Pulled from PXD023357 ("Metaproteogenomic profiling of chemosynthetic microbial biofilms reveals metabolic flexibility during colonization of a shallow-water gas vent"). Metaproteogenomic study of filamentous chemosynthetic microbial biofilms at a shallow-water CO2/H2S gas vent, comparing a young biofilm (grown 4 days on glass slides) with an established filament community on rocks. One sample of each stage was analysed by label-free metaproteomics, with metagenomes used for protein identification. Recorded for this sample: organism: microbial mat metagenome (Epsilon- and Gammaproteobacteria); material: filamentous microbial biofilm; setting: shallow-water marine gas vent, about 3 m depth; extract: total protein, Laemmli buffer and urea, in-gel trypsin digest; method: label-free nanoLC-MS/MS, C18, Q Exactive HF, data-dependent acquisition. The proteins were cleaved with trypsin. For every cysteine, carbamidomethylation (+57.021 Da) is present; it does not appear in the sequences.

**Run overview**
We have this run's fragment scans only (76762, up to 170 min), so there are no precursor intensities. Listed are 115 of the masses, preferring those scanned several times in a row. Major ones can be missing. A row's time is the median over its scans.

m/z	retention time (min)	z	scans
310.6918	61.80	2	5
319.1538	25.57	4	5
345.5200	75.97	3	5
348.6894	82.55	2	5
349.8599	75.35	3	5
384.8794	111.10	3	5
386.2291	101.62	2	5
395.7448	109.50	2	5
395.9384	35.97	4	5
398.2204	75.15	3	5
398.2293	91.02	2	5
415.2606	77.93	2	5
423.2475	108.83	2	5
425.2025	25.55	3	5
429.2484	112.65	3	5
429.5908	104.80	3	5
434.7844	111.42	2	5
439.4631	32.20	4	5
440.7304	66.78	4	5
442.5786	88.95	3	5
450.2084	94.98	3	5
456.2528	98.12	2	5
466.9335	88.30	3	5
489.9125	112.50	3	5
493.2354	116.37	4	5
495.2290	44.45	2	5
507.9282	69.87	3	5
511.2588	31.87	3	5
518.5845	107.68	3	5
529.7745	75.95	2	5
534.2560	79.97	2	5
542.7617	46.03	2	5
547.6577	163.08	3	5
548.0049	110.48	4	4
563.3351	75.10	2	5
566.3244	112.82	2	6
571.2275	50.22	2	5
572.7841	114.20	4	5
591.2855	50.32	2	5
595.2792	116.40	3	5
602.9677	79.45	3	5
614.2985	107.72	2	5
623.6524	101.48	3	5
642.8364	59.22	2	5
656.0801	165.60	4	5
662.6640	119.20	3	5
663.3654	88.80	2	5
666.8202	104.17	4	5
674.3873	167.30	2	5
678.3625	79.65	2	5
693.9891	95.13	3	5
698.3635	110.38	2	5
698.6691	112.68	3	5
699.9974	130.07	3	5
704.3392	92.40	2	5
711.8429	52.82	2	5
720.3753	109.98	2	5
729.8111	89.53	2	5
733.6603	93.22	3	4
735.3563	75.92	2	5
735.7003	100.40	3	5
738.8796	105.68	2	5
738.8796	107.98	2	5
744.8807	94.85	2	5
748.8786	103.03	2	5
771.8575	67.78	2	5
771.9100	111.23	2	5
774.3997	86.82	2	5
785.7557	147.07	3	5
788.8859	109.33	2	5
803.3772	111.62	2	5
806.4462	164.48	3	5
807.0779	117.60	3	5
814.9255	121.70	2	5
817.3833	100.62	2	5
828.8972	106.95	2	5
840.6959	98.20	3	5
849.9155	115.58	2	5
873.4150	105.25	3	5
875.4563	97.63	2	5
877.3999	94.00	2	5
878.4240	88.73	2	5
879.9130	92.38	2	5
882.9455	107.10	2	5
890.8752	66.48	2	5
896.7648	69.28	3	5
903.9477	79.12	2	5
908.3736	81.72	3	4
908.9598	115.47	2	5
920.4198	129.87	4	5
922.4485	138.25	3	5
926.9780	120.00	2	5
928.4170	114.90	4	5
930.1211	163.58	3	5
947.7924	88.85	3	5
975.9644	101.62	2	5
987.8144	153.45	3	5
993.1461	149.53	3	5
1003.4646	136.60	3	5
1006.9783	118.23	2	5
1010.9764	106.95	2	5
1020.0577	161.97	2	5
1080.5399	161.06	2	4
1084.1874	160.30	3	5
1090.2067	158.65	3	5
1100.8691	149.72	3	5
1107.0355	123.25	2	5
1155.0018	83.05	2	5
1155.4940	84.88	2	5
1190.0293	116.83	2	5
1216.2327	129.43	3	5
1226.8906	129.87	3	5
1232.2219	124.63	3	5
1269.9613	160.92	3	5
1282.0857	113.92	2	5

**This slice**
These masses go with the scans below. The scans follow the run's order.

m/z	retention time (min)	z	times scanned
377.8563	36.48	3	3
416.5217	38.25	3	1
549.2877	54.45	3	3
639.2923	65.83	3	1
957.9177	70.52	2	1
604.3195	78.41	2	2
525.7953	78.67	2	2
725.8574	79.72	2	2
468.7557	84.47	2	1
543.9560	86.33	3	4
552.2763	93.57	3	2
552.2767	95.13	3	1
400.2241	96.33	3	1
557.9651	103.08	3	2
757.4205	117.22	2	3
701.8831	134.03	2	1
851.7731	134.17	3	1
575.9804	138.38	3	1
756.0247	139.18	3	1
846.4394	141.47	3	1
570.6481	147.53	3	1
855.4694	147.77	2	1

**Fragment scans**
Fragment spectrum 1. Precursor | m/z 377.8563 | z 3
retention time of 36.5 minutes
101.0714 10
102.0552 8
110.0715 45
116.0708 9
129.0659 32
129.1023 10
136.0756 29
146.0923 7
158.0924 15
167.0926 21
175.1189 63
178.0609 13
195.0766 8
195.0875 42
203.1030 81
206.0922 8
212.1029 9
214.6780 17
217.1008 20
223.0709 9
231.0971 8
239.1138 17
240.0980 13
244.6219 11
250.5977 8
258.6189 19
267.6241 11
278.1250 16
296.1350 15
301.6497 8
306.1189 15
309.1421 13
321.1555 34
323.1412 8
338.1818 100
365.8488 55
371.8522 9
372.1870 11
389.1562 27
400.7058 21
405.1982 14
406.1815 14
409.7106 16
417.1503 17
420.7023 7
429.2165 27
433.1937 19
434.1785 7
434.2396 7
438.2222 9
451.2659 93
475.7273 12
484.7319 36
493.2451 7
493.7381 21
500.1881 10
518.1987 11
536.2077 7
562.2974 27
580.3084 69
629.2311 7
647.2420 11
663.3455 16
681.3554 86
First choice: QQGHTELYR
Estimated confidence: 99%
Next best: -
Assigned peaks: 101.0714 a1, 102.0552 E immonium, 110.0715 H immonium, 136.0756 Y immonium, 158.0924 y1-NH3, 167.0926 internal-GH-CO, 175.1189 y1, 195.0875 internal-GH, 203.1030 internal-TE-CO, 217.1008 b4-H2O++, 231.0971 internal-TE, 239.1138 b2-H2O, 240.0980 b2-NH3, 267.6241 b5-H2O++, 296.1350 b3-H2O, 321.1555 y2-NH3, 338.1818 y2, 371.8522 p-H2O+++, 372.1870 p-H2O+++ 13C, 400.7058 y6-H2O++, 409.7106 y6++, 429.2165 y7-H2O++, 433.1937 b4-H2O, 434.1785 b4-NH3, 434.2396 y3-NH3, 438.2222 y7++, 451.2659 y3, 493.2451 y8-H2O++, 493.7381 y8-NH3++, 562.2974 y4-H2O, 580.3084 y4, 663.3455 y5-H2O, 681.3554 y5

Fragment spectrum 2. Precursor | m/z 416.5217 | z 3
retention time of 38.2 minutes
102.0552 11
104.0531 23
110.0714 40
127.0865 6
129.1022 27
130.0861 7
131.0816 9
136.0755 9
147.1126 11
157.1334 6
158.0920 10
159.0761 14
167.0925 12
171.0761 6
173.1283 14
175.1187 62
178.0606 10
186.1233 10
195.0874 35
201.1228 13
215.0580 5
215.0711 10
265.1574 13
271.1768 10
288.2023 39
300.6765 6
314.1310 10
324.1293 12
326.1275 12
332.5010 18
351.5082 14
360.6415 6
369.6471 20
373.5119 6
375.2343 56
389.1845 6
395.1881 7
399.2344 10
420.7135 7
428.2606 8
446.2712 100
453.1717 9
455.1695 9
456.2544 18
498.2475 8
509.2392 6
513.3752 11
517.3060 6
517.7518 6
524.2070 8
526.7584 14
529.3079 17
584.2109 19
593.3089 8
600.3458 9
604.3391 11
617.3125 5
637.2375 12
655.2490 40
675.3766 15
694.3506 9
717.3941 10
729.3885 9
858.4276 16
First choice: MGHEEAM(+15.99)ASIR
Estimated confidence: 99%
Next best: -
Assigned peaks: 102.0552 E immonium, 104.0531 M immonium, 110.0714 H immonium, 131.0816 internal-AS-CO, 158.0920 y1-NH3, 159.0761 internal-AS, 167.0925 internal-GH-CO, 173.1283 internal-SI-CO, 175.1187 y1, 195.0874 internal-GH, 201.1228 internal-SI, 271.1768 y2-NH3, 288.2023 y2, 324.1293 internal-GHE, 326.1275 b3, 375.2343 y3, 395.1881 p-CH4SO+++, 428.2606 y4-H2O, 446.2712 y4, 453.1717 internal-GHEE, 455.1695 b4, 529.3079 y5-CH4SO, 584.2109 b5, 593.3089 y5, 600.3458 y6-CH4SO, 637.2375 b6-H2O, 655.2490 b6, 729.3885 y7-CH4SO, 858.4276 y8-CH4SO

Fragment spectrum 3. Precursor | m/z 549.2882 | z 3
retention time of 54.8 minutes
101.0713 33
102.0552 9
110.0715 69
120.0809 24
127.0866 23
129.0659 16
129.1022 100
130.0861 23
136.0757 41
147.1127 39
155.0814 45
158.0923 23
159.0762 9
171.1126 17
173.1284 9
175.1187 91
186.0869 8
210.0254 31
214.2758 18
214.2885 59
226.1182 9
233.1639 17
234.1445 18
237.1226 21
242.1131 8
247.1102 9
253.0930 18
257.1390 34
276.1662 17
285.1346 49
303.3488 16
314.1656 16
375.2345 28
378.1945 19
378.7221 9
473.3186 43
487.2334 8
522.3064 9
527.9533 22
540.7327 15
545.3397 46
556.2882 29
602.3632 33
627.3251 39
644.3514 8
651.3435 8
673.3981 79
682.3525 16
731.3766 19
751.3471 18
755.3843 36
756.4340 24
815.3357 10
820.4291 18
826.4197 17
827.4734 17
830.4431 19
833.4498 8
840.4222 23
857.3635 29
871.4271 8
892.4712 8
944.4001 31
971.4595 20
First choice: HFITGAQAM(+15.99)AEAVKR
Estimated confidence: 99%
Next best: -
Assigned peaks: 101.0713 Q immonium, 102.0552 E immonium, 110.0715 H immonium, 120.0809 F immonium, 158.0923 y1-NH3, 175.1187 y1, 257.1390 a2, 285.1346 b2, 314.1656 b6++, 378.1945 b7++, 473.3186 y4, 487.2334 b9++, 527.9533 p-CH4SO+++, 556.2882 b5, 602.3632 y5, 627.3251 b6, 673.3981 y6, 755.3843 b7, 756.4340 y7-CH4SO, 820.4291 y7, 826.4197 b8, 827.4734 y8-CH4SO

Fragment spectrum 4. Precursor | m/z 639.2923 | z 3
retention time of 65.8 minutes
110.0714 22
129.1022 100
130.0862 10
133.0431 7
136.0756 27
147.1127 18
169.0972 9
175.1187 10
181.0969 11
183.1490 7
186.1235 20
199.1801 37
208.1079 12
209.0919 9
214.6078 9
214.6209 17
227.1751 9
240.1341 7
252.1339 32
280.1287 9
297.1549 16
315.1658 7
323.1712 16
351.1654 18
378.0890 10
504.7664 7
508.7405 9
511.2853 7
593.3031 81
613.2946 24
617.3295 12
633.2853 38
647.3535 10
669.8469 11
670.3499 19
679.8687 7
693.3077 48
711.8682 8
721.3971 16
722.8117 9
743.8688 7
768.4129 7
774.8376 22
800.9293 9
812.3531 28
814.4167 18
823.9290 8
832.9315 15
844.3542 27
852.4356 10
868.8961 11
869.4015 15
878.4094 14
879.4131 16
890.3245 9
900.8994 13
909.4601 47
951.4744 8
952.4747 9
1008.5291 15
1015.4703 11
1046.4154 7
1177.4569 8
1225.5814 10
First choice: QPAAYCGCVGMKPTYGR
Estimated confidence: 99%
Next best: -
Assigned peaks: 133.0431 C(cam) immonium, 136.0756 Y immonium, 169.0972 internal-PA, 175.1187 y1, 208.1079 b2-H2O, 209.0919 b2-NH3, 240.1341 internal-PAA, 280.1287 b3-NH3, 297.1549 b3, 351.1654 b4-NH3, 378.0890 internal-CGC, 504.7664 y9++, 593.3031 y5, 613.2946 y11++, 633.2853 p-H2O+++, 693.3077 y12++, 721.3971 y6, 774.8376 y13++, 852.4356 y7, 890.3245 b8-H2O, 909.4601 y8, 1008.5291 y9, 1046.4154 b10-H2O, 1177.4569 b11-H2O, 1225.5814 y11

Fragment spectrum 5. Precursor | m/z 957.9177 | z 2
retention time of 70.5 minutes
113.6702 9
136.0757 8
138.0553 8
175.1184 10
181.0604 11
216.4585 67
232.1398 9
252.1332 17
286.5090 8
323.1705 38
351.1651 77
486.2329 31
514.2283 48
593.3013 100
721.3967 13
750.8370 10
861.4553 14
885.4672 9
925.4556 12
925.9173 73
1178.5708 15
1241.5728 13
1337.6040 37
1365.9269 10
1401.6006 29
Relative to scan 4, this peptide measures about 1.03 Da lighter. Recurring here: that scan's y1, y5 and y6.
First choice: (-17.03)-QPAAYCGCVGM(+15.99)KPTYGR
Estimated confidence: 99%
Next best: -
Assigned peaks: 136.0757 Y immonium, 175.1184 y1, 232.1398 y2, 252.1332 a3, 323.1705 a4, 351.1651 b4, 486.2329 a5, 514.2283 b5, 593.3013 y5, 721.3967 y6, 861.4553 y8-CH4SO, 925.4556 y8, 925.9173 p-CH4SO++, 1241.5728 y11, 1337.6040 y12-CH4SO, 1401.6006 y12

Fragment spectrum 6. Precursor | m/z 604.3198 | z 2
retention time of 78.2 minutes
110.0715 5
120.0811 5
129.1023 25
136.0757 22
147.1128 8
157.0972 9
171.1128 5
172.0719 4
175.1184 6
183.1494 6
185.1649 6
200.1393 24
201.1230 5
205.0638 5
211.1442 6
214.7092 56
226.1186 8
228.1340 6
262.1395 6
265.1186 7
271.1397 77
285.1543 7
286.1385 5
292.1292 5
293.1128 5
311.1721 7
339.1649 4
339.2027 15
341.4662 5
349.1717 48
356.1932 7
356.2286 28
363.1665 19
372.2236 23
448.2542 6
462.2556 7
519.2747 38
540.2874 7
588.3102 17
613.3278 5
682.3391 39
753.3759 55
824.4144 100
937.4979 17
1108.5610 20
First choice: VGNIAAYGISDK
Estimated confidence: 99%
Next best: -
Assigned peaks: 129.1023 a2, 136.0757 Y immonium, 147.1128 y1, 157.0972 b2, 171.1128 internal-GI, 172.0719 internal-GN, 200.1393 internal-NI-CO, 201.1230 internal-IS, 228.1340 internal-NI, 262.1395 y2, 271.1397 b3, 285.1543 internal-GNI, 292.1292 internal-AYG, 349.1717 y3, 356.1932 internal-GNIA, 363.1665 internal-AAYG, 462.2556 y4, 519.2747 y5, 682.3391 y6, 753.3759 y7, 824.4144 y8, 937.4979 y9, 1108.5610 y11

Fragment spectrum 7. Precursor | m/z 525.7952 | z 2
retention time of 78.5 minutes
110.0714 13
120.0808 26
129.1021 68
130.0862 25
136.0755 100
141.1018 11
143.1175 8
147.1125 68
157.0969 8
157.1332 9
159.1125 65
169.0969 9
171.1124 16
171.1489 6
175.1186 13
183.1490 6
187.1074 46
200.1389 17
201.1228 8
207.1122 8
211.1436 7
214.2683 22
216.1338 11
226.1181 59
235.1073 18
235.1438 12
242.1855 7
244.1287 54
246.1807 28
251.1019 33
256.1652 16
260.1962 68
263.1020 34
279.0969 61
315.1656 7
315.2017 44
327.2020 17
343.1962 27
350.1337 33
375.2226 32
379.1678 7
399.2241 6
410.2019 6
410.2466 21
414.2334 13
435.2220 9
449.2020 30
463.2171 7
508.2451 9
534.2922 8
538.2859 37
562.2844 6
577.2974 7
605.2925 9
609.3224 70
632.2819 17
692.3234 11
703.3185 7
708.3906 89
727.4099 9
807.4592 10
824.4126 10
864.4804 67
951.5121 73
First choice: VSGVVAYDIK
Estimated confidence: 99%
Next best: -
Assigned peaks: 129.1021 y1-H2O, 130.0862 y1-NH3, 136.0755 Y immonium, 143.1175 internal-VA-CO, 147.1125 y1, 157.0969 internal-GV, 159.1125 a2, 169.0969 b2-H2O, 171.1124 internal-VA, 187.1074 b2, 207.1122 internal-AY-CO, 216.1338 a3, 226.1181 b3-H2O, 235.1073 internal-AY, 242.1855 y2-H2O, 244.1287 b3, 251.1019 internal-YD-CO, 256.1652 internal-GVV, 260.1962 y2, 279.0969 internal-YD, 315.2017 a4, 327.2020 internal-GVVA, 343.1962 b4, 350.1337 internal-AYD, 375.2226 y3, 449.2020 internal-VAYD, 463.2171 internal-AYDI, 538.2859 y4, 609.3224 y5, 708.3906 y6, 807.4592 y7, 864.4804 y8, 951.5121 y9

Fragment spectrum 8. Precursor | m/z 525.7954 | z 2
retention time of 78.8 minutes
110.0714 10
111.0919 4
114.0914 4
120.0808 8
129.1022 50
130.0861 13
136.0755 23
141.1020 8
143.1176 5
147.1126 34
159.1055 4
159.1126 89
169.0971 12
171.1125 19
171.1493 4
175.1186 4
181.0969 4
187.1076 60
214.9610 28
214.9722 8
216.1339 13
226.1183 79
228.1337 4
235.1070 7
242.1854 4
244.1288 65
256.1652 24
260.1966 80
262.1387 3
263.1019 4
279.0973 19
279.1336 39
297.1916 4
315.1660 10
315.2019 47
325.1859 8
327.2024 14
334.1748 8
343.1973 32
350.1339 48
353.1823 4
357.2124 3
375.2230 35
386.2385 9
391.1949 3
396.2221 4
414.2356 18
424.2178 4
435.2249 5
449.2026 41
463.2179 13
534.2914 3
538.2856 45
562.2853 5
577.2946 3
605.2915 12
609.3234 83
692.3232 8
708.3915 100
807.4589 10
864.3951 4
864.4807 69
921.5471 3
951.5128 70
Same precursor as scan 7 and at about the same time. Recurring here: that scan's y2, y3, y4, y5, y6, y7, y8 and y9.
First choice: VSGVVAYDIK
Estimated confidence: 99%
Next best: -
Assigned peaks: 129.1022 y1-H2O, 130.0861 y1-NH3, 136.0755 Y immonium, 143.1176 internal-VA-CO, 147.1126 y1, 159.1126 a2, 169.0971 b2-H2O, 171.1125 internal-VA, 187.1076 b2, 216.1339 a3, 226.1183 b3-H2O, 235.1070 internal-AY, 242.1854 y2-H2O, 244.1288 b3, 256.1652 internal-GVV, 260.1966 y2, 279.0973 internal-YD, 315.2019 a4, 325.1859 b4-H2O, 327.2024 internal-GVVA, 334.1748 internal-VAY, 343.1973 b4, 350.1339 internal-AYD, 357.2124 y3-H2O, 375.2230 y3, 449.2026 internal-VAYD, 463.2179 internal-AYDI, 538.2856 y4, 609.3234 y5, 708.3915 y6, 807.4589 y7, 864.4807 y8, 951.5128 y9

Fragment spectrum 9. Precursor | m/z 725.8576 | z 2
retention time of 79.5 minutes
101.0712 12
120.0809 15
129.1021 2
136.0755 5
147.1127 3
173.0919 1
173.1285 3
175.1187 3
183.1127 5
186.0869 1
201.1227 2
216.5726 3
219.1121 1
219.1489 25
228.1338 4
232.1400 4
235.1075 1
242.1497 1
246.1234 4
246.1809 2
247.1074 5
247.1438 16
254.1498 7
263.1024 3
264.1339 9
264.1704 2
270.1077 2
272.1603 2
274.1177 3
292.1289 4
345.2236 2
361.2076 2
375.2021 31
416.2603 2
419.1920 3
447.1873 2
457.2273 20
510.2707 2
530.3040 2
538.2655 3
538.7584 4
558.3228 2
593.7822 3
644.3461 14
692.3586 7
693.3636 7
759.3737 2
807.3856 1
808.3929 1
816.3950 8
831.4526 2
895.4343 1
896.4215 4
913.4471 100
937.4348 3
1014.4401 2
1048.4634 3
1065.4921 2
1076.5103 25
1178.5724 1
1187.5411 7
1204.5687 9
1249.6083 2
First choice: FVQYPGDNNALGR
Estimated confidence: 99%
Next best: -
Assigned peaks: 101.0712 Q immonium, 120.0809 F immonium, 136.0755 Y immonium, 175.1187 y1, 186.0869 internal-NA, 219.1489 a2, 228.1338 internal-VQ, 232.1400 y2, 242.1497 internal-ALG, 247.1438 b2, 264.1339 internal-QY-CO, 270.1077 internal-PGD, 292.1289 internal-QY, 345.2236 y3, 375.2021 b3, 416.2603 y4, 457.2273 y9++, 510.2707 a4, 530.3040 y5, 538.2655 b4, 538.7584 y10++, 593.7822 y11-H2O++, 644.3461 y6, 759.3737 y7, 816.3950 y8, 895.4343 y9-H2O, 896.4215 y9-NH3, 913.4471 y9, 1076.5103 y10, 1187.5411 y11-NH3, 1204.5687 y11

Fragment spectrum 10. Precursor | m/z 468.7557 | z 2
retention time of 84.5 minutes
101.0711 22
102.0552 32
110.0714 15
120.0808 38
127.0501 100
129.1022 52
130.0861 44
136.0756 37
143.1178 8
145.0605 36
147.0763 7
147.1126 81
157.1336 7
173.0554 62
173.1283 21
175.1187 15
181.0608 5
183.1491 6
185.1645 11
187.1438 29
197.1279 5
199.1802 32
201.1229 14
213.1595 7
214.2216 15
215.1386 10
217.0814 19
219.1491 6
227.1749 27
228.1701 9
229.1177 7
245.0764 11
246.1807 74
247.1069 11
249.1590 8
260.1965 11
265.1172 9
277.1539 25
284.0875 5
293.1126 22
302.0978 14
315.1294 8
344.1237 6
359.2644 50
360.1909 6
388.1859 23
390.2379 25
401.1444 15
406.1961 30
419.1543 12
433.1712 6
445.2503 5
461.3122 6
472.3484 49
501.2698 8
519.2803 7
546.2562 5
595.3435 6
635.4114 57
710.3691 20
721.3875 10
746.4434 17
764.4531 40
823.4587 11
First choice: GDEYLLVK
Estimated confidence: 98%
Next best: -
Assigned peaks: 102.0552 E immonium, 129.1022 y1-H2O, 130.0861 y1-NH3, 136.0756 Y immonium, 145.0605 a2, 147.1126 y1, 173.0554 b2, 185.1645 internal-LV-CO, 199.1802 internal-LL-CO, 213.1595 internal-LV, 217.0814 internal-DE-CO, 227.1749 internal-LL, 228.1701 y2-H2O, 245.0764 internal-DE, 246.1807 y2, 249.1590 internal-YL-CO, 265.1172 internal-EY-CO, 277.1539 internal-YL, 284.0875 b3-H2O, 293.1126 internal-EY, 302.0978 b3, 359.2644 y3, 388.1859 internal-EYL-H2O, 390.2379 internal-YLL, 406.1961 internal-EYL, 472.3484 y4, 519.2803 internal-EYLL, 635.4114 y5, 746.4434 y6-H2O, 764.4531 y6

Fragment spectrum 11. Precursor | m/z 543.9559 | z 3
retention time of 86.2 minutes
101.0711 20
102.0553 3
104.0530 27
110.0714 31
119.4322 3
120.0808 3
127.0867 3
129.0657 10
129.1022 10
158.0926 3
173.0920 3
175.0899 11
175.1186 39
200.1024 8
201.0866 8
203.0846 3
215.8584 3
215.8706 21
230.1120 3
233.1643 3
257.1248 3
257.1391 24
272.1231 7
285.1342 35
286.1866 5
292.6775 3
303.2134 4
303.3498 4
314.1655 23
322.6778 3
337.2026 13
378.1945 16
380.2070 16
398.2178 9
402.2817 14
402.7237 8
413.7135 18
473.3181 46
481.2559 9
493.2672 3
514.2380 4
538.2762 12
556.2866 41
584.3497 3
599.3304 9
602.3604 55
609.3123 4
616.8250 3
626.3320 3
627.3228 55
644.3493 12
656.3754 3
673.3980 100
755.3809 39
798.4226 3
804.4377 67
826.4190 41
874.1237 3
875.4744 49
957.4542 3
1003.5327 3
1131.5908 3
Relative to scan 3, this peptide measures about 16.00 Da lighter. Recurring here: that scan's b6++, b7, b7++, b8, y1, y4, y5 and y6. Moved by the same mass: that scan's y7 to 804.4377.
First choice: HFITGAQAMAEAVKR
Estimated confidence: 99%
Next best: -
Assigned peaks: 101.0711 Q immonium, 102.0553 E immonium, 104.0530 M immonium, 110.0714 H immonium, 120.0808 F immonium, 129.0657 internal-GA, 158.0926 y1-NH3, 173.0920 internal-AE-CO, 175.0899 internal-AM-CO, 175.1186 y1, 200.1024 internal-AQ, 201.0866 internal-AE, 203.0846 internal-AM, 230.1120 internal-TGA, 257.1248 internal-GAQ, 257.1391 a2, 272.1231 internal-AEA, 285.1342 b2, 286.1866 y2-NH3, 292.6775 y5-H2O++, 303.2134 y2, 314.1655 b6++, 337.2026 y6++, 378.1945 b7++, 380.2070 b3-H2O, 398.2178 b3, 402.2817 y3, 402.7237 y7++, 413.7135 b8++, 473.3181 y4, 481.2559 b4-H2O, 493.2672 y9-H2O++, 538.2762 p-NH3+++, 556.2866 b5, 584.3497 y5-H2O, 599.3304 a6, 602.3604 y5, 609.3123 b6-H2O, 616.8250 y12++, 627.3228 b6, 656.3754 y6-NH3, 673.3980 y6, 755.3809 b7, 798.4226 a8, 804.4377 y7, 826.4190 b8, 875.4744 y8, 957.4542 b9, 1003.5327 y9, 1131.5908 y11

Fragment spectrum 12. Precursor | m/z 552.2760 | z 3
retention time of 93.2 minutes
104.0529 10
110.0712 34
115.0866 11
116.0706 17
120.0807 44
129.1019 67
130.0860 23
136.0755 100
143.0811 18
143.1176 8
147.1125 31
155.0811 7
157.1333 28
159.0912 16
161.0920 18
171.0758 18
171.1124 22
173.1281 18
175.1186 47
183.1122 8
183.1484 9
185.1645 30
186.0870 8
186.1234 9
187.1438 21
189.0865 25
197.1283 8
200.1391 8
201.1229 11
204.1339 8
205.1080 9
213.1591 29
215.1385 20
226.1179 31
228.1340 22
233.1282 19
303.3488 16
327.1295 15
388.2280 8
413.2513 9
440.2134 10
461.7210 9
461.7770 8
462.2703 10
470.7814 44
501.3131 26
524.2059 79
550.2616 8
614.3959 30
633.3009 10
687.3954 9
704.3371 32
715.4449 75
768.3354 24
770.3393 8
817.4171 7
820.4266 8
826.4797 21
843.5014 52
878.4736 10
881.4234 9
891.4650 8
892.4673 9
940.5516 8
First choice: STTSVNLAIAM(+15.99)AM(+15.99)QGK
Estimated confidence: 90%
Next best: -
Assigned peaks: 104.0529 M immonium, 129.1019 y1-H2O, 130.0860 y1-NH3, 147.1125 y1, 161.0920 a2, 171.0758 b2-H2O, 186.1234 y2-H2O, 189.0865 b2, 204.1339 y2, 550.2616 y5, 633.3009 y6-CH4SO, 704.3371 y7-CH4SO, 768.3354 y7, 817.4171 y8-CH4SO, 881.4234 y8

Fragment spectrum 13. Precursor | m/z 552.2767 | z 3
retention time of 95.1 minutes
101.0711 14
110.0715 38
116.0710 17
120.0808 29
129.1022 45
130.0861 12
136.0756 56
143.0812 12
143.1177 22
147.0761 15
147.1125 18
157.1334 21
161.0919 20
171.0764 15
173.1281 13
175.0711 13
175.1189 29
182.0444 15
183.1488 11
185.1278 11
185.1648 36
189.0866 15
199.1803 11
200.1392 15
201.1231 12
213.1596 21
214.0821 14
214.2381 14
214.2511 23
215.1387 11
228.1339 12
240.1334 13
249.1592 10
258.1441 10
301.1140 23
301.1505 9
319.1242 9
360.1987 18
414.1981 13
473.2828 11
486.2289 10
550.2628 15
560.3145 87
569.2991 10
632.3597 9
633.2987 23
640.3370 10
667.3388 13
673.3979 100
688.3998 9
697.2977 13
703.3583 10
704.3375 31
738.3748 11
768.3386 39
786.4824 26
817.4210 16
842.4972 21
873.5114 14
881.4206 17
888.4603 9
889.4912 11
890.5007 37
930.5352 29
The same precursor as scan 12, but 2 min later. Shared peaks include scan 12's b2, y1, y5, y7 and y8.
First choice: STTSVNLAIAM(+15.99)AM(+15.99)QGK
Estimated confidence: 90%
Next best: -
Assigned peaks: 101.0711 Q immonium, 129.1022 y1-H2O, 130.0861 y1-NH3, 147.1125 y1, 161.0919 a2, 171.0764 b2-H2O, 189.0866 b2, 550.2628 y5, 633.2987 y6-CH4SO, 697.2977 y6, 703.3583 b7, 704.3375 y7-CH4SO, 768.3386 y7, 817.4210 y8-CH4SO, 881.4206 y8, 888.4603 y9-CH4SO

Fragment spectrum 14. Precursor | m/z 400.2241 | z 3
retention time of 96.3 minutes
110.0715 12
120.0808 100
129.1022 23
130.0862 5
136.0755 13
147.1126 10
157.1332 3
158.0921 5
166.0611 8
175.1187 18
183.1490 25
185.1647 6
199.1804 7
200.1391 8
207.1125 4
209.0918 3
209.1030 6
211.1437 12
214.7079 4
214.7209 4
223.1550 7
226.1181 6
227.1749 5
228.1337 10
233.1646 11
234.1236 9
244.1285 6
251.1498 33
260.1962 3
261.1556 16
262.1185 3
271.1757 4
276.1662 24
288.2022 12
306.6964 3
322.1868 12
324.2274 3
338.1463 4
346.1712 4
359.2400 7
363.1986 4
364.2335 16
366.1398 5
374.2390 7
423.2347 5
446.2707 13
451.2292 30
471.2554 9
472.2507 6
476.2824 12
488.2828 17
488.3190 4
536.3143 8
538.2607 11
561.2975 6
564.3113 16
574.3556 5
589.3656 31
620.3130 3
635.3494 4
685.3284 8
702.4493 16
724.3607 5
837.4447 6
First choice: IHAELFNLNK
Estimated confidence: 99%
Next best: -
Assigned peaks: 110.0715 H immonium, 120.0808 F immonium, 129.1022 y1-H2O, 130.0862 y1-NH3, 147.1126 y1, 200.1391 internal-NL-CO, 209.1030 internal-HA, 223.1550 a2, 226.1181 b4++, 228.1337 internal-NL, 234.1236 internal-FN-CO, 244.1285 y2-NH3, 251.1498 b2, 261.1556 y2, 262.1185 internal-FN, 322.1868 b3, 338.1463 internal-HAE, 374.2390 y3, 423.2347 a4, 451.2292 b4, 471.2554 y4-NH3, 488.2828 y4, 536.3143 a5, 564.3113 b5, 635.3494 y5

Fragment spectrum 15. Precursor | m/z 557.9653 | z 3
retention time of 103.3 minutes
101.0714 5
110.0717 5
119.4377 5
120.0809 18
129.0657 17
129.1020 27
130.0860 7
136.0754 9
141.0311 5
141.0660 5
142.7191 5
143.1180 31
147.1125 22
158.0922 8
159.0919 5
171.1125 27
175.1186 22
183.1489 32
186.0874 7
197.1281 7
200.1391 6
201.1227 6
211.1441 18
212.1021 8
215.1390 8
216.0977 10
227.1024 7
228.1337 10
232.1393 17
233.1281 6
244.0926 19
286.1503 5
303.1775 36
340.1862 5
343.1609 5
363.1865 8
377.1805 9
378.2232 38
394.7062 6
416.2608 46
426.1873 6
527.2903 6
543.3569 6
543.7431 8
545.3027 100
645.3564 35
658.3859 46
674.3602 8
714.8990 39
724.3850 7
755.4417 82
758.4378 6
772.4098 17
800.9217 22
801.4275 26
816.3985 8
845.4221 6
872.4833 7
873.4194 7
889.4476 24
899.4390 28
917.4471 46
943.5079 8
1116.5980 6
First choice: AGDGVRPYTPLELAGR
Estimated confidence: 99%
Next best: -
Assigned peaks: 101.0714 a2, 129.0657 b2, 136.0754 Y immonium, 158.0922 y1-NH3, 175.1186 y1, 183.1489 internal-PL-CO, 211.1441 internal-PL, 216.0977 a3, 232.1393 y2, 244.0926 b3, 286.1503 y3-NH3, 303.1775 y3, 340.1862 internal-PLE, 378.2232 y7++, 416.2608 y4, 527.2903 y5-H2O, 545.3027 y5, 658.3859 y6, 714.8990 y13++, 755.4417 y7, 772.4098 y14++, 800.9217 y15++, 801.4275 y15++ 13C, 816.3985 b8, 889.4476 a9, 899.4390 b9-H2O, 917.4471 b9, 1116.5980 y10

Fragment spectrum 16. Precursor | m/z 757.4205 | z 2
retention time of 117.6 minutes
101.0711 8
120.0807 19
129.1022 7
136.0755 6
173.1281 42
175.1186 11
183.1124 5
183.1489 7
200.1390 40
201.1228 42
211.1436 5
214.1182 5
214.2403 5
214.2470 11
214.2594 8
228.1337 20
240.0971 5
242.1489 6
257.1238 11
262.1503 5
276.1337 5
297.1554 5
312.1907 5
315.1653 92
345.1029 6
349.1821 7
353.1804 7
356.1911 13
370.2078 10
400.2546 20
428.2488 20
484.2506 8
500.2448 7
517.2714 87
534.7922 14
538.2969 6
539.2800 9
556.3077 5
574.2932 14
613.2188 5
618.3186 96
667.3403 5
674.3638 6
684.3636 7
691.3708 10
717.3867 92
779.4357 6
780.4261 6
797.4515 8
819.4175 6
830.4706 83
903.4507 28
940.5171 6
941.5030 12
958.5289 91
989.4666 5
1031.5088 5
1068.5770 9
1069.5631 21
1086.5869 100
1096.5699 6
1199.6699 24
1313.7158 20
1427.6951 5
First choice: TVNIQQLVTPASSR
Estimated confidence: 99%
Next best: -
Assigned peaks: 101.0711 Q immonium, 173.1281 a2, 175.1186 y1, 183.1124 b2-H2O, 200.1390 internal-NI-CO, 201.1228 b2, 214.1182 internal-VN, 228.1337 internal-NI, 242.1489 internal-IQ, 257.1238 internal-QQ, 262.1503 y2, 297.1554 b3-H2O, 315.1653 b3, 349.1821 y3, 356.1911 internal-NIQ, 370.2078 internal-IQQ, 400.2546 a4, 428.2488 b4, 484.2506 internal-NIQQ, 500.2448 y5-NH3, 517.2714 y5, 534.7922 y10-H2O++, 538.2969 b5-H2O, 539.2800 b5-NH3, 556.3077 b5, 618.3186 y6, 667.3403 b6-NH3, 684.3636 b6, 717.3867 y7, 779.4357 b7-H2O, 780.4261 b7-NH3, 797.4515 b7, 830.4706 y8, 940.5171 y9-H2O, 941.5030 y9-NH3, 958.5289 y9, 1068.5770 y10-H2O, 1069.5631 y10-NH3, 1086.5869 y10, 1199.6699 y11, 1313.7158 y12

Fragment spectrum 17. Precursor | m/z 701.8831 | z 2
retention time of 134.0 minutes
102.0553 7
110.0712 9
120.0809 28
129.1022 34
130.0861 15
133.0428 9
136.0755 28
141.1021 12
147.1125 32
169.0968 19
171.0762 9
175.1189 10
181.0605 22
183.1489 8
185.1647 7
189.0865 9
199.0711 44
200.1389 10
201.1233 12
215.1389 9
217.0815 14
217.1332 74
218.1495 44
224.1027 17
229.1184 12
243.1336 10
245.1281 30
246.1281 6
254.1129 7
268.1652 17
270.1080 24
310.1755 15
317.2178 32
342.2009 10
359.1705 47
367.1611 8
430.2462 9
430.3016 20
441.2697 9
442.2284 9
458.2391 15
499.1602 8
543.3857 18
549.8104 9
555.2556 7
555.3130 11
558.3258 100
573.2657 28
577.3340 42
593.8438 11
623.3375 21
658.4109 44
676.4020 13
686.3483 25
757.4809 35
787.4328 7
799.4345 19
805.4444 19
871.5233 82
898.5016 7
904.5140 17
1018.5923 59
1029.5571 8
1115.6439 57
First choice: ESAPFNVDIIVAK
Estimated confidence: 99%
Next best: -
Assigned peaks: 102.0553 a1, 120.0809 F immonium, 129.1022 y1-H2O, 130.0861 y1-NH3, 141.1021 internal-AP-CO, 147.1125 y1, 169.0968 internal-AP, 189.0865 a2, 199.0711 b2-H2O, 200.1389 y2-H2O, 201.1233 y2-NH3, 217.0815 b2, 217.1332 internal-PF-CO, 218.1495 y2, 229.1184 internal-DI, 245.1281 internal-PF, 270.1080 b3-H2O, 317.2178 y3, 342.2009 internal-DII, 359.1705 internal-PFN, 367.1611 b4-H2O, 430.3016 y4, 441.2697 internal-VDII, 442.2284 internal-NVDI, 458.2391 internal-PFNV, 543.3857 y5, 549.8104 y10-NH3++, 558.3258 y10++, 573.2657 internal-PFNVD, 593.8438 y11++, 658.4109 y6, 686.3483 internal-PFNVDI, 757.4809 y7, 871.5233 y8, 1018.5923 y9, 1115.6439 y10

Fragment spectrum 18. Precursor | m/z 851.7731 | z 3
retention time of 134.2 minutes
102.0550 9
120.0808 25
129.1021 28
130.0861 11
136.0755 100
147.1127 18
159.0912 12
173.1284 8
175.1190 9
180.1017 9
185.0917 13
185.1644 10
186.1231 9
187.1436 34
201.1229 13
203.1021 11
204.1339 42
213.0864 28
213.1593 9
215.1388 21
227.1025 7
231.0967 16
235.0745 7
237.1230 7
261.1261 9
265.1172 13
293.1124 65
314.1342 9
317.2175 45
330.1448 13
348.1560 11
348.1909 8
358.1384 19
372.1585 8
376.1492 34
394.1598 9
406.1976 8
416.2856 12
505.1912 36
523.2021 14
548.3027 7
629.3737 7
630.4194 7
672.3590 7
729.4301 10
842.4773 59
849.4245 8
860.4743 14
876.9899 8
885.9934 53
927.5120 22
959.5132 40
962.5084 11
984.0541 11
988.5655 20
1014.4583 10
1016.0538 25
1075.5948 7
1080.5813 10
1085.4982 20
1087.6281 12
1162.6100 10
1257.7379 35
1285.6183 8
First choice: ETYEIM(+15.99)SPESIGLVKDDTLVLGK
Estimated confidence: 99%
Next best: -
Assigned peaks: 102.0550 a1, 129.1021 y1-H2O, 130.0861 y1-NH3, 136.0755 Y immonium, 147.1127 y1, 173.1284 internal-SI-CO, 185.0917 internal-SP, 185.1644 internal-LV-CO, 186.1231 y2-H2O, 187.1436 internal-TL-CO, 201.1229 internal-SI, 203.1021 a2, 204.1339 y2, 213.0864 b2-H2O, 213.1593 internal-LV, 215.1388 internal-TL, 227.1025 internal-PE, 231.0967 b2, 235.0745 internal-M(+15.99)S, 237.1230 internal-TY-CO, 261.1261 internal-IM(+15.99), 265.1172 internal-TY, 293.1124 internal-YE, 314.1342 internal-SPE, 317.2175 y3, 330.1448 internal-IM(+15.99)S-H2O, 348.1560 internal-IM(+15.99)S, 376.1492 b3-H2O, 394.1598 b3, 406.1976 internal-YEI, 416.2856 y4, 505.1912 b4-H2O, 523.2021 b4, 629.3737 y12++, 630.4194 y6, 729.4301 y14++, 842.4773 y16++, 860.4743 y8, 876.9899 y17-H2O++, 885.9934 y17++, 927.5120 y18-CH4SO++, 959.5132 y18++, 984.0541 y19-CH4SO++, 988.5655 y9, 1016.0538 y19++, 1080.5813 y20++, 1087.6281 y10, 1257.7379 y12

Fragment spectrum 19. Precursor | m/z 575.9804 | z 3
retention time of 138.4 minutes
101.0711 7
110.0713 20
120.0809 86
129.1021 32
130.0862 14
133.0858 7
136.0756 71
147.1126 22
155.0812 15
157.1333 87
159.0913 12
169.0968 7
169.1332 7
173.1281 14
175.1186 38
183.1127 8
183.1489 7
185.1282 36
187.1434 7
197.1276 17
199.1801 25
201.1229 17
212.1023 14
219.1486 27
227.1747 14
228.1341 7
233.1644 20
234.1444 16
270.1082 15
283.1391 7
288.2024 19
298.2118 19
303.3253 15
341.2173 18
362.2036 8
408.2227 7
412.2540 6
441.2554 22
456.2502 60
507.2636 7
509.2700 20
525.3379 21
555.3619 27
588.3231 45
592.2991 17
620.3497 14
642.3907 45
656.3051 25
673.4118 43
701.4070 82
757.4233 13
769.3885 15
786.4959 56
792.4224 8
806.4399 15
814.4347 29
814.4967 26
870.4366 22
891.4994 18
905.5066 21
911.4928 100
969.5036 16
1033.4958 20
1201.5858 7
First choice: AIILNPAYTLM(+15.99)FQSK
Estimated confidence: 99%
Next best: -
Assigned peaks: 101.0711 Q immonium, 120.0809 F immonium, 129.1021 y1-H2O, 130.0862 y1-NH3, 136.0756 Y immonium, 147.1126 y1, 157.1333 a2, 185.1282 b2, 234.1444 y2, 283.1391 internal-NPA, 298.2118 b3, 341.2173 internal-ILN, 362.2036 y3, 509.2700 y4, 525.3379 b5, 656.3051 y5, 769.3885 y6, 806.4399 y7-CH4SO, 870.4366 y7, 969.5036 y8-CH4SO, 1033.4958 y8, 1201.5858 y10

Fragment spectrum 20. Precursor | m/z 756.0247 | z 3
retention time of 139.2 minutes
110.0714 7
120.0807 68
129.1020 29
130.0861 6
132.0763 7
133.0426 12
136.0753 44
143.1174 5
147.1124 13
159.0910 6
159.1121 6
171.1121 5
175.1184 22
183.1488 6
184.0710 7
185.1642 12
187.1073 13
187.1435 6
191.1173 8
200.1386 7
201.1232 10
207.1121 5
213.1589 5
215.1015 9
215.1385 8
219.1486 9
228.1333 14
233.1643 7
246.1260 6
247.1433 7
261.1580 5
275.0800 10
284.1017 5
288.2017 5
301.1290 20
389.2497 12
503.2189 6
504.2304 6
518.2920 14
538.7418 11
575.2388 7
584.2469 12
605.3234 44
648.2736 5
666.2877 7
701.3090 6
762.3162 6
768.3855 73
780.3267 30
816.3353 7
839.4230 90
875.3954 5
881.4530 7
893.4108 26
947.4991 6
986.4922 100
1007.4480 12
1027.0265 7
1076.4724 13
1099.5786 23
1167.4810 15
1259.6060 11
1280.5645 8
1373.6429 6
First choice: YHTTYNINCLFAYSETLR
Estimated confidence: 99%
Next best: -
Assigned peaks: 110.0714 H immonium, 120.0807 F immonium, 133.0426 C(cam) immonium, 136.0753 Y immonium, 175.1184 y1, 187.1435 internal-TL-CO, 200.1386 internal-NI-CO, 215.1385 internal-TL, 228.1333 internal-NI, 233.1643 internal-LF-CO, 261.1580 internal-LF, 275.0800 internal-NC, 288.2017 y2, 301.1290 b2, 389.2497 y3, 503.2189 b4, 504.2304 b8++, 518.2920 y4, 575.2388 b9-H2O++, 584.2469 b9++, 605.3234 y5, 648.2736 b5-H2O, 666.2877 b5, 762.3162 b6-H2O, 768.3855 y6, 780.3267 b6, 839.4230 y7, 875.3954 b7-H2O, 893.4108 b7, 986.4922 y8, 1007.4480 b8, 1099.5786 y9, 1167.4810 b9, 1259.6060 y10, 1280.5645 b10, 1373.6429 y11

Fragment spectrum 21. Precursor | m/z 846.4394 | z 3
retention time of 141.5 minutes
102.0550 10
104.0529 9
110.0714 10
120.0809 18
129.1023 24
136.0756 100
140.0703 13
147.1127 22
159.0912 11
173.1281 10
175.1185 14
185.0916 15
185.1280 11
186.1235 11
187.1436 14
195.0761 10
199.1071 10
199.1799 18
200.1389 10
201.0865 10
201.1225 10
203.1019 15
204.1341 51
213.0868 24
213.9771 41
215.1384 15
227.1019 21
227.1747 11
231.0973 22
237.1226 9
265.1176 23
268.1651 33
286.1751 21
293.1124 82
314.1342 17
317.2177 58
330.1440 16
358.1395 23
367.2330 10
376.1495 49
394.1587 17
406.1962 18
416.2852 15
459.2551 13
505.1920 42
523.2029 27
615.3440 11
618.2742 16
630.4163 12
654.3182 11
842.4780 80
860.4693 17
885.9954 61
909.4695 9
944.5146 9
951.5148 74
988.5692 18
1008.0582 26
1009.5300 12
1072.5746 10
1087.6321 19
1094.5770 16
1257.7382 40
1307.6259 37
Against scan 18, the neutral mass is about 16.00 Da lighter. Shared peaks include that scan's y4, y6, y8, y9, y10, y12, y16++ and y17++. Moved by the same mass, divided by the ion's charge: scan 18's y18++ to 951.5148, y19++ to 1008.0582, y20++ to 1072.5746.
First choice: ETYEIMSPESIGLVKDDTLVLGK
Estimated confidence: 99%
Next best: -
Assigned peaks: 102.0550 a1, 104.0529 M immonium, 129.1023 y1-H2O, 136.0756 Y immonium, 147.1127 y1, 173.1281 internal-SI-CO, 185.0916 internal-SP, 186.1235 y2-H2O, 187.1436 internal-TL-CO, 199.1071 internal-PE-CO, 201.1225 internal-SI, 203.1019 a2, 204.1341 y2, 213.0868 b2-H2O, 215.1384 internal-TL, 227.1019 internal-PE, 231.0973 b2, 237.1226 internal-TY-CO, 265.1176 internal-TY, 293.1124 internal-YE, 314.1342 internal-SPE, 317.2177 y3, 376.1495 b3-H2O, 394.1587 b3, 406.1962 internal-YEI, 416.2852 y4, 505.1920 b4-H2O, 523.2029 b4, 618.2742 b5-H2O, 630.4163 y6, 842.4780 y16++, 860.4693 y8, 885.9954 y17++, 951.5148 y18++, 988.5692 y9, 1008.0582 y19++, 1072.5746 y20++, 1087.6321 y10, 1257.7382 y12

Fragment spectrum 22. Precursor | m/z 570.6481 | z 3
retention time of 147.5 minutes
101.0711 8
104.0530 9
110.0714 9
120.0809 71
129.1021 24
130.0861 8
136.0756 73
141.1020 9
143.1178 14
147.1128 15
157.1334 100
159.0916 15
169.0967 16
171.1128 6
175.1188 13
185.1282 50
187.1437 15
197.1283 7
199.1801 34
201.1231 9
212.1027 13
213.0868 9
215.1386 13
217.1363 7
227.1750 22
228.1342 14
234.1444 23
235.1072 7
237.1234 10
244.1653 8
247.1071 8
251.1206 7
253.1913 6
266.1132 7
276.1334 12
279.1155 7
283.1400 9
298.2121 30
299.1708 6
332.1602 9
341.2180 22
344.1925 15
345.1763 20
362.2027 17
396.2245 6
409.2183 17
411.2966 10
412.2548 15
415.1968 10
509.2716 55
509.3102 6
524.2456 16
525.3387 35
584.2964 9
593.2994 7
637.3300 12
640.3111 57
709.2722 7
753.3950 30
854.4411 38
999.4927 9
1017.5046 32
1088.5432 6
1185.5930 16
Compared with scan 19, this peptide measures about 16.00 Da lighter. The peaks in common include scan 19's b2, b3, b5, y1, y2, y3 and y4. Shifted by that mass: scan 19's y5 to 640.3111, y6 to 753.3950, y7 to 854.4411, y8 to 1017.5046, y10 to 1185.5930.
First choice: AIILNPAYTLMFQSK
Estimated confidence: 99%
Next best: -
Assigned peaks: 101.0711 Q immonium, 104.0530 M immonium, 120.0809 F immonium, 129.1021 y1-H2O, 130.0861 y1-NH3, 136.0756 Y immonium, 141.1020 internal-PA-CO, 147.1128 y1, 157.1334 a2, 169.0967 internal-PA, 185.1282 b2, 187.1437 internal-TL-CO, 197.1283 internal-TL-H2O, 199.1801 internal-II-CO, 212.1027 internal-NP, 215.1386 internal-TL, 227.1750 internal-II, 228.1342 internal-LN, 234.1444 y2, 235.1072 internal-AY, 251.1206 internal-MF-CO, 276.1334 internal-FQ, 279.1155 internal-MF, 283.1400 internal-NPA, 298.2121 b3, 332.1602 internal-PAY, 341.2180 internal-ILN, 344.1925 y3-H2O, 345.1763 y3-NH3, 362.2027 y3, 396.2245 internal-LNPA, 411.2966 b4, 509.2716 y4, 525.3387 b5, 584.2964 y10-H2O++, 593.2994 y10++, 640.3111 y5, 753.3950 y6, 854.4411 y7, 999.4927 y8-H2O, 1017.5046 y8, 1088.5432 y9, 1185.5930 y10

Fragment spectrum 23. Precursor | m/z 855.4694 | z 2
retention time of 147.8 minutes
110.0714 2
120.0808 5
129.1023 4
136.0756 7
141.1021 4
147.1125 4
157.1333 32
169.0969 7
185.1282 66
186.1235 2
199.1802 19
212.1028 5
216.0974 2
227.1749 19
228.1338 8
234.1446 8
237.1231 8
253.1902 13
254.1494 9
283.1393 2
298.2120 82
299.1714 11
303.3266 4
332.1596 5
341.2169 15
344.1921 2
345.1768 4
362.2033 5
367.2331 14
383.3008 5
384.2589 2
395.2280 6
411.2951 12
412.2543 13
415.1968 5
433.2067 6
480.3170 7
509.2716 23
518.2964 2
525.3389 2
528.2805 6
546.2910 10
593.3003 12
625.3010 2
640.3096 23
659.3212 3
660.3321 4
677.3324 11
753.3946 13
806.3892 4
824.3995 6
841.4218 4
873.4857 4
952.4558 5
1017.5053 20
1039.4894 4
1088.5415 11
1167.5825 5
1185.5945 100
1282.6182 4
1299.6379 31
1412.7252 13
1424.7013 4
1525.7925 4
The same neutral mass as scan 22, in a different charge state and at about the same time. Shared peaks include that scan's y3, y4, y5, y6, y8, y9, y10 and y10++.
First choice: AIILNPAYTLMFQSK
Estimated confidence: 99%
Next best: -
Assigned peaks: 120.0808 F immonium, 129.1023 y1-H2O, 136.0756 Y immonium, 141.1021 internal-PA-CO, 147.1125 y1, 157.1333 a2, 169.0969 internal-PA, 185.1282 b2, 199.1802 internal-II-CO, 212.1028 internal-NP, 216.0974 internal-QS, 227.1749 internal-II, 228.1338 internal-LN, 234.1446 y2, 283.1393 internal-NPA, 298.2120 b3, 332.1596 internal-PAY, 341.2169 internal-ILN, 344.1921 y3-H2O, 345.1768 y3-NH3, 362.2033 y3, 383.3008 a4, 411.2951 b4, 433.2067 internal-PAYT, 509.2716 y4, 525.3389 b5, 546.2910 internal-PAYTL, 593.3003 y10++, 640.3096 y5, 677.3324 internal-PAYTLM, 753.3946 y6, 1017.5053 y8, 1088.5415 y9, 1167.5825 y10-H2O, 1185.5945 y10, 1282.6182 y11-NH3, 1299.6379 y11, 1412.7252 y12, 1525.7925 y13

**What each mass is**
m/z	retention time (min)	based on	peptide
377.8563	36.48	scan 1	QQGHTELYR
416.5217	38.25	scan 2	MGHEEAM(+15.99)ASIR
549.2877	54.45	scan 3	HFITGAQAM(+15.99)AEAVKR
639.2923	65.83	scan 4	QPAAYCGCVGMKPTYGR
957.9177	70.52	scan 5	(-17.03)-QPAAYCGCVGM(+15.99)KPTYGR
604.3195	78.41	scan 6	VGNIAAYGISDK
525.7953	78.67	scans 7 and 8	VSGVVAYDIK
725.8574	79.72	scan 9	FVQYPGDNNALGR
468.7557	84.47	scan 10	GDEYLLVK
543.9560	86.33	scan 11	HFITGAQAMAEAVKR
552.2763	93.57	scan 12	STTSVNLAIAM(+15.99)AM(+15.99)QGK
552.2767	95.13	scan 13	STTSVNLAIAM(+15.99)AM(+15.99)QGK
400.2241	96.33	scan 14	IHAELFNLNK
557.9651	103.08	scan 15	AGDGVRPYTPLELAGR
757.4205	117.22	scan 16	TVNIQQLVTPASSR
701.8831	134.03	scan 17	ESAPFNVDIIVAK
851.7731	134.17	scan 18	ETYEIM(+15.99)SPESIGLVKDDTLVLGK
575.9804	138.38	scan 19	AIILNPAYTLM(+15.99)FQSK
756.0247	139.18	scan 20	YHTTYNINCLFAYSETLR
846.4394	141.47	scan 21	ETYEIMSPESIGLVKDDTLVLGK
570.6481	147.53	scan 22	AIILNPAYTLMFQSK
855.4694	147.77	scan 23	AIILNPAYTLMFQSK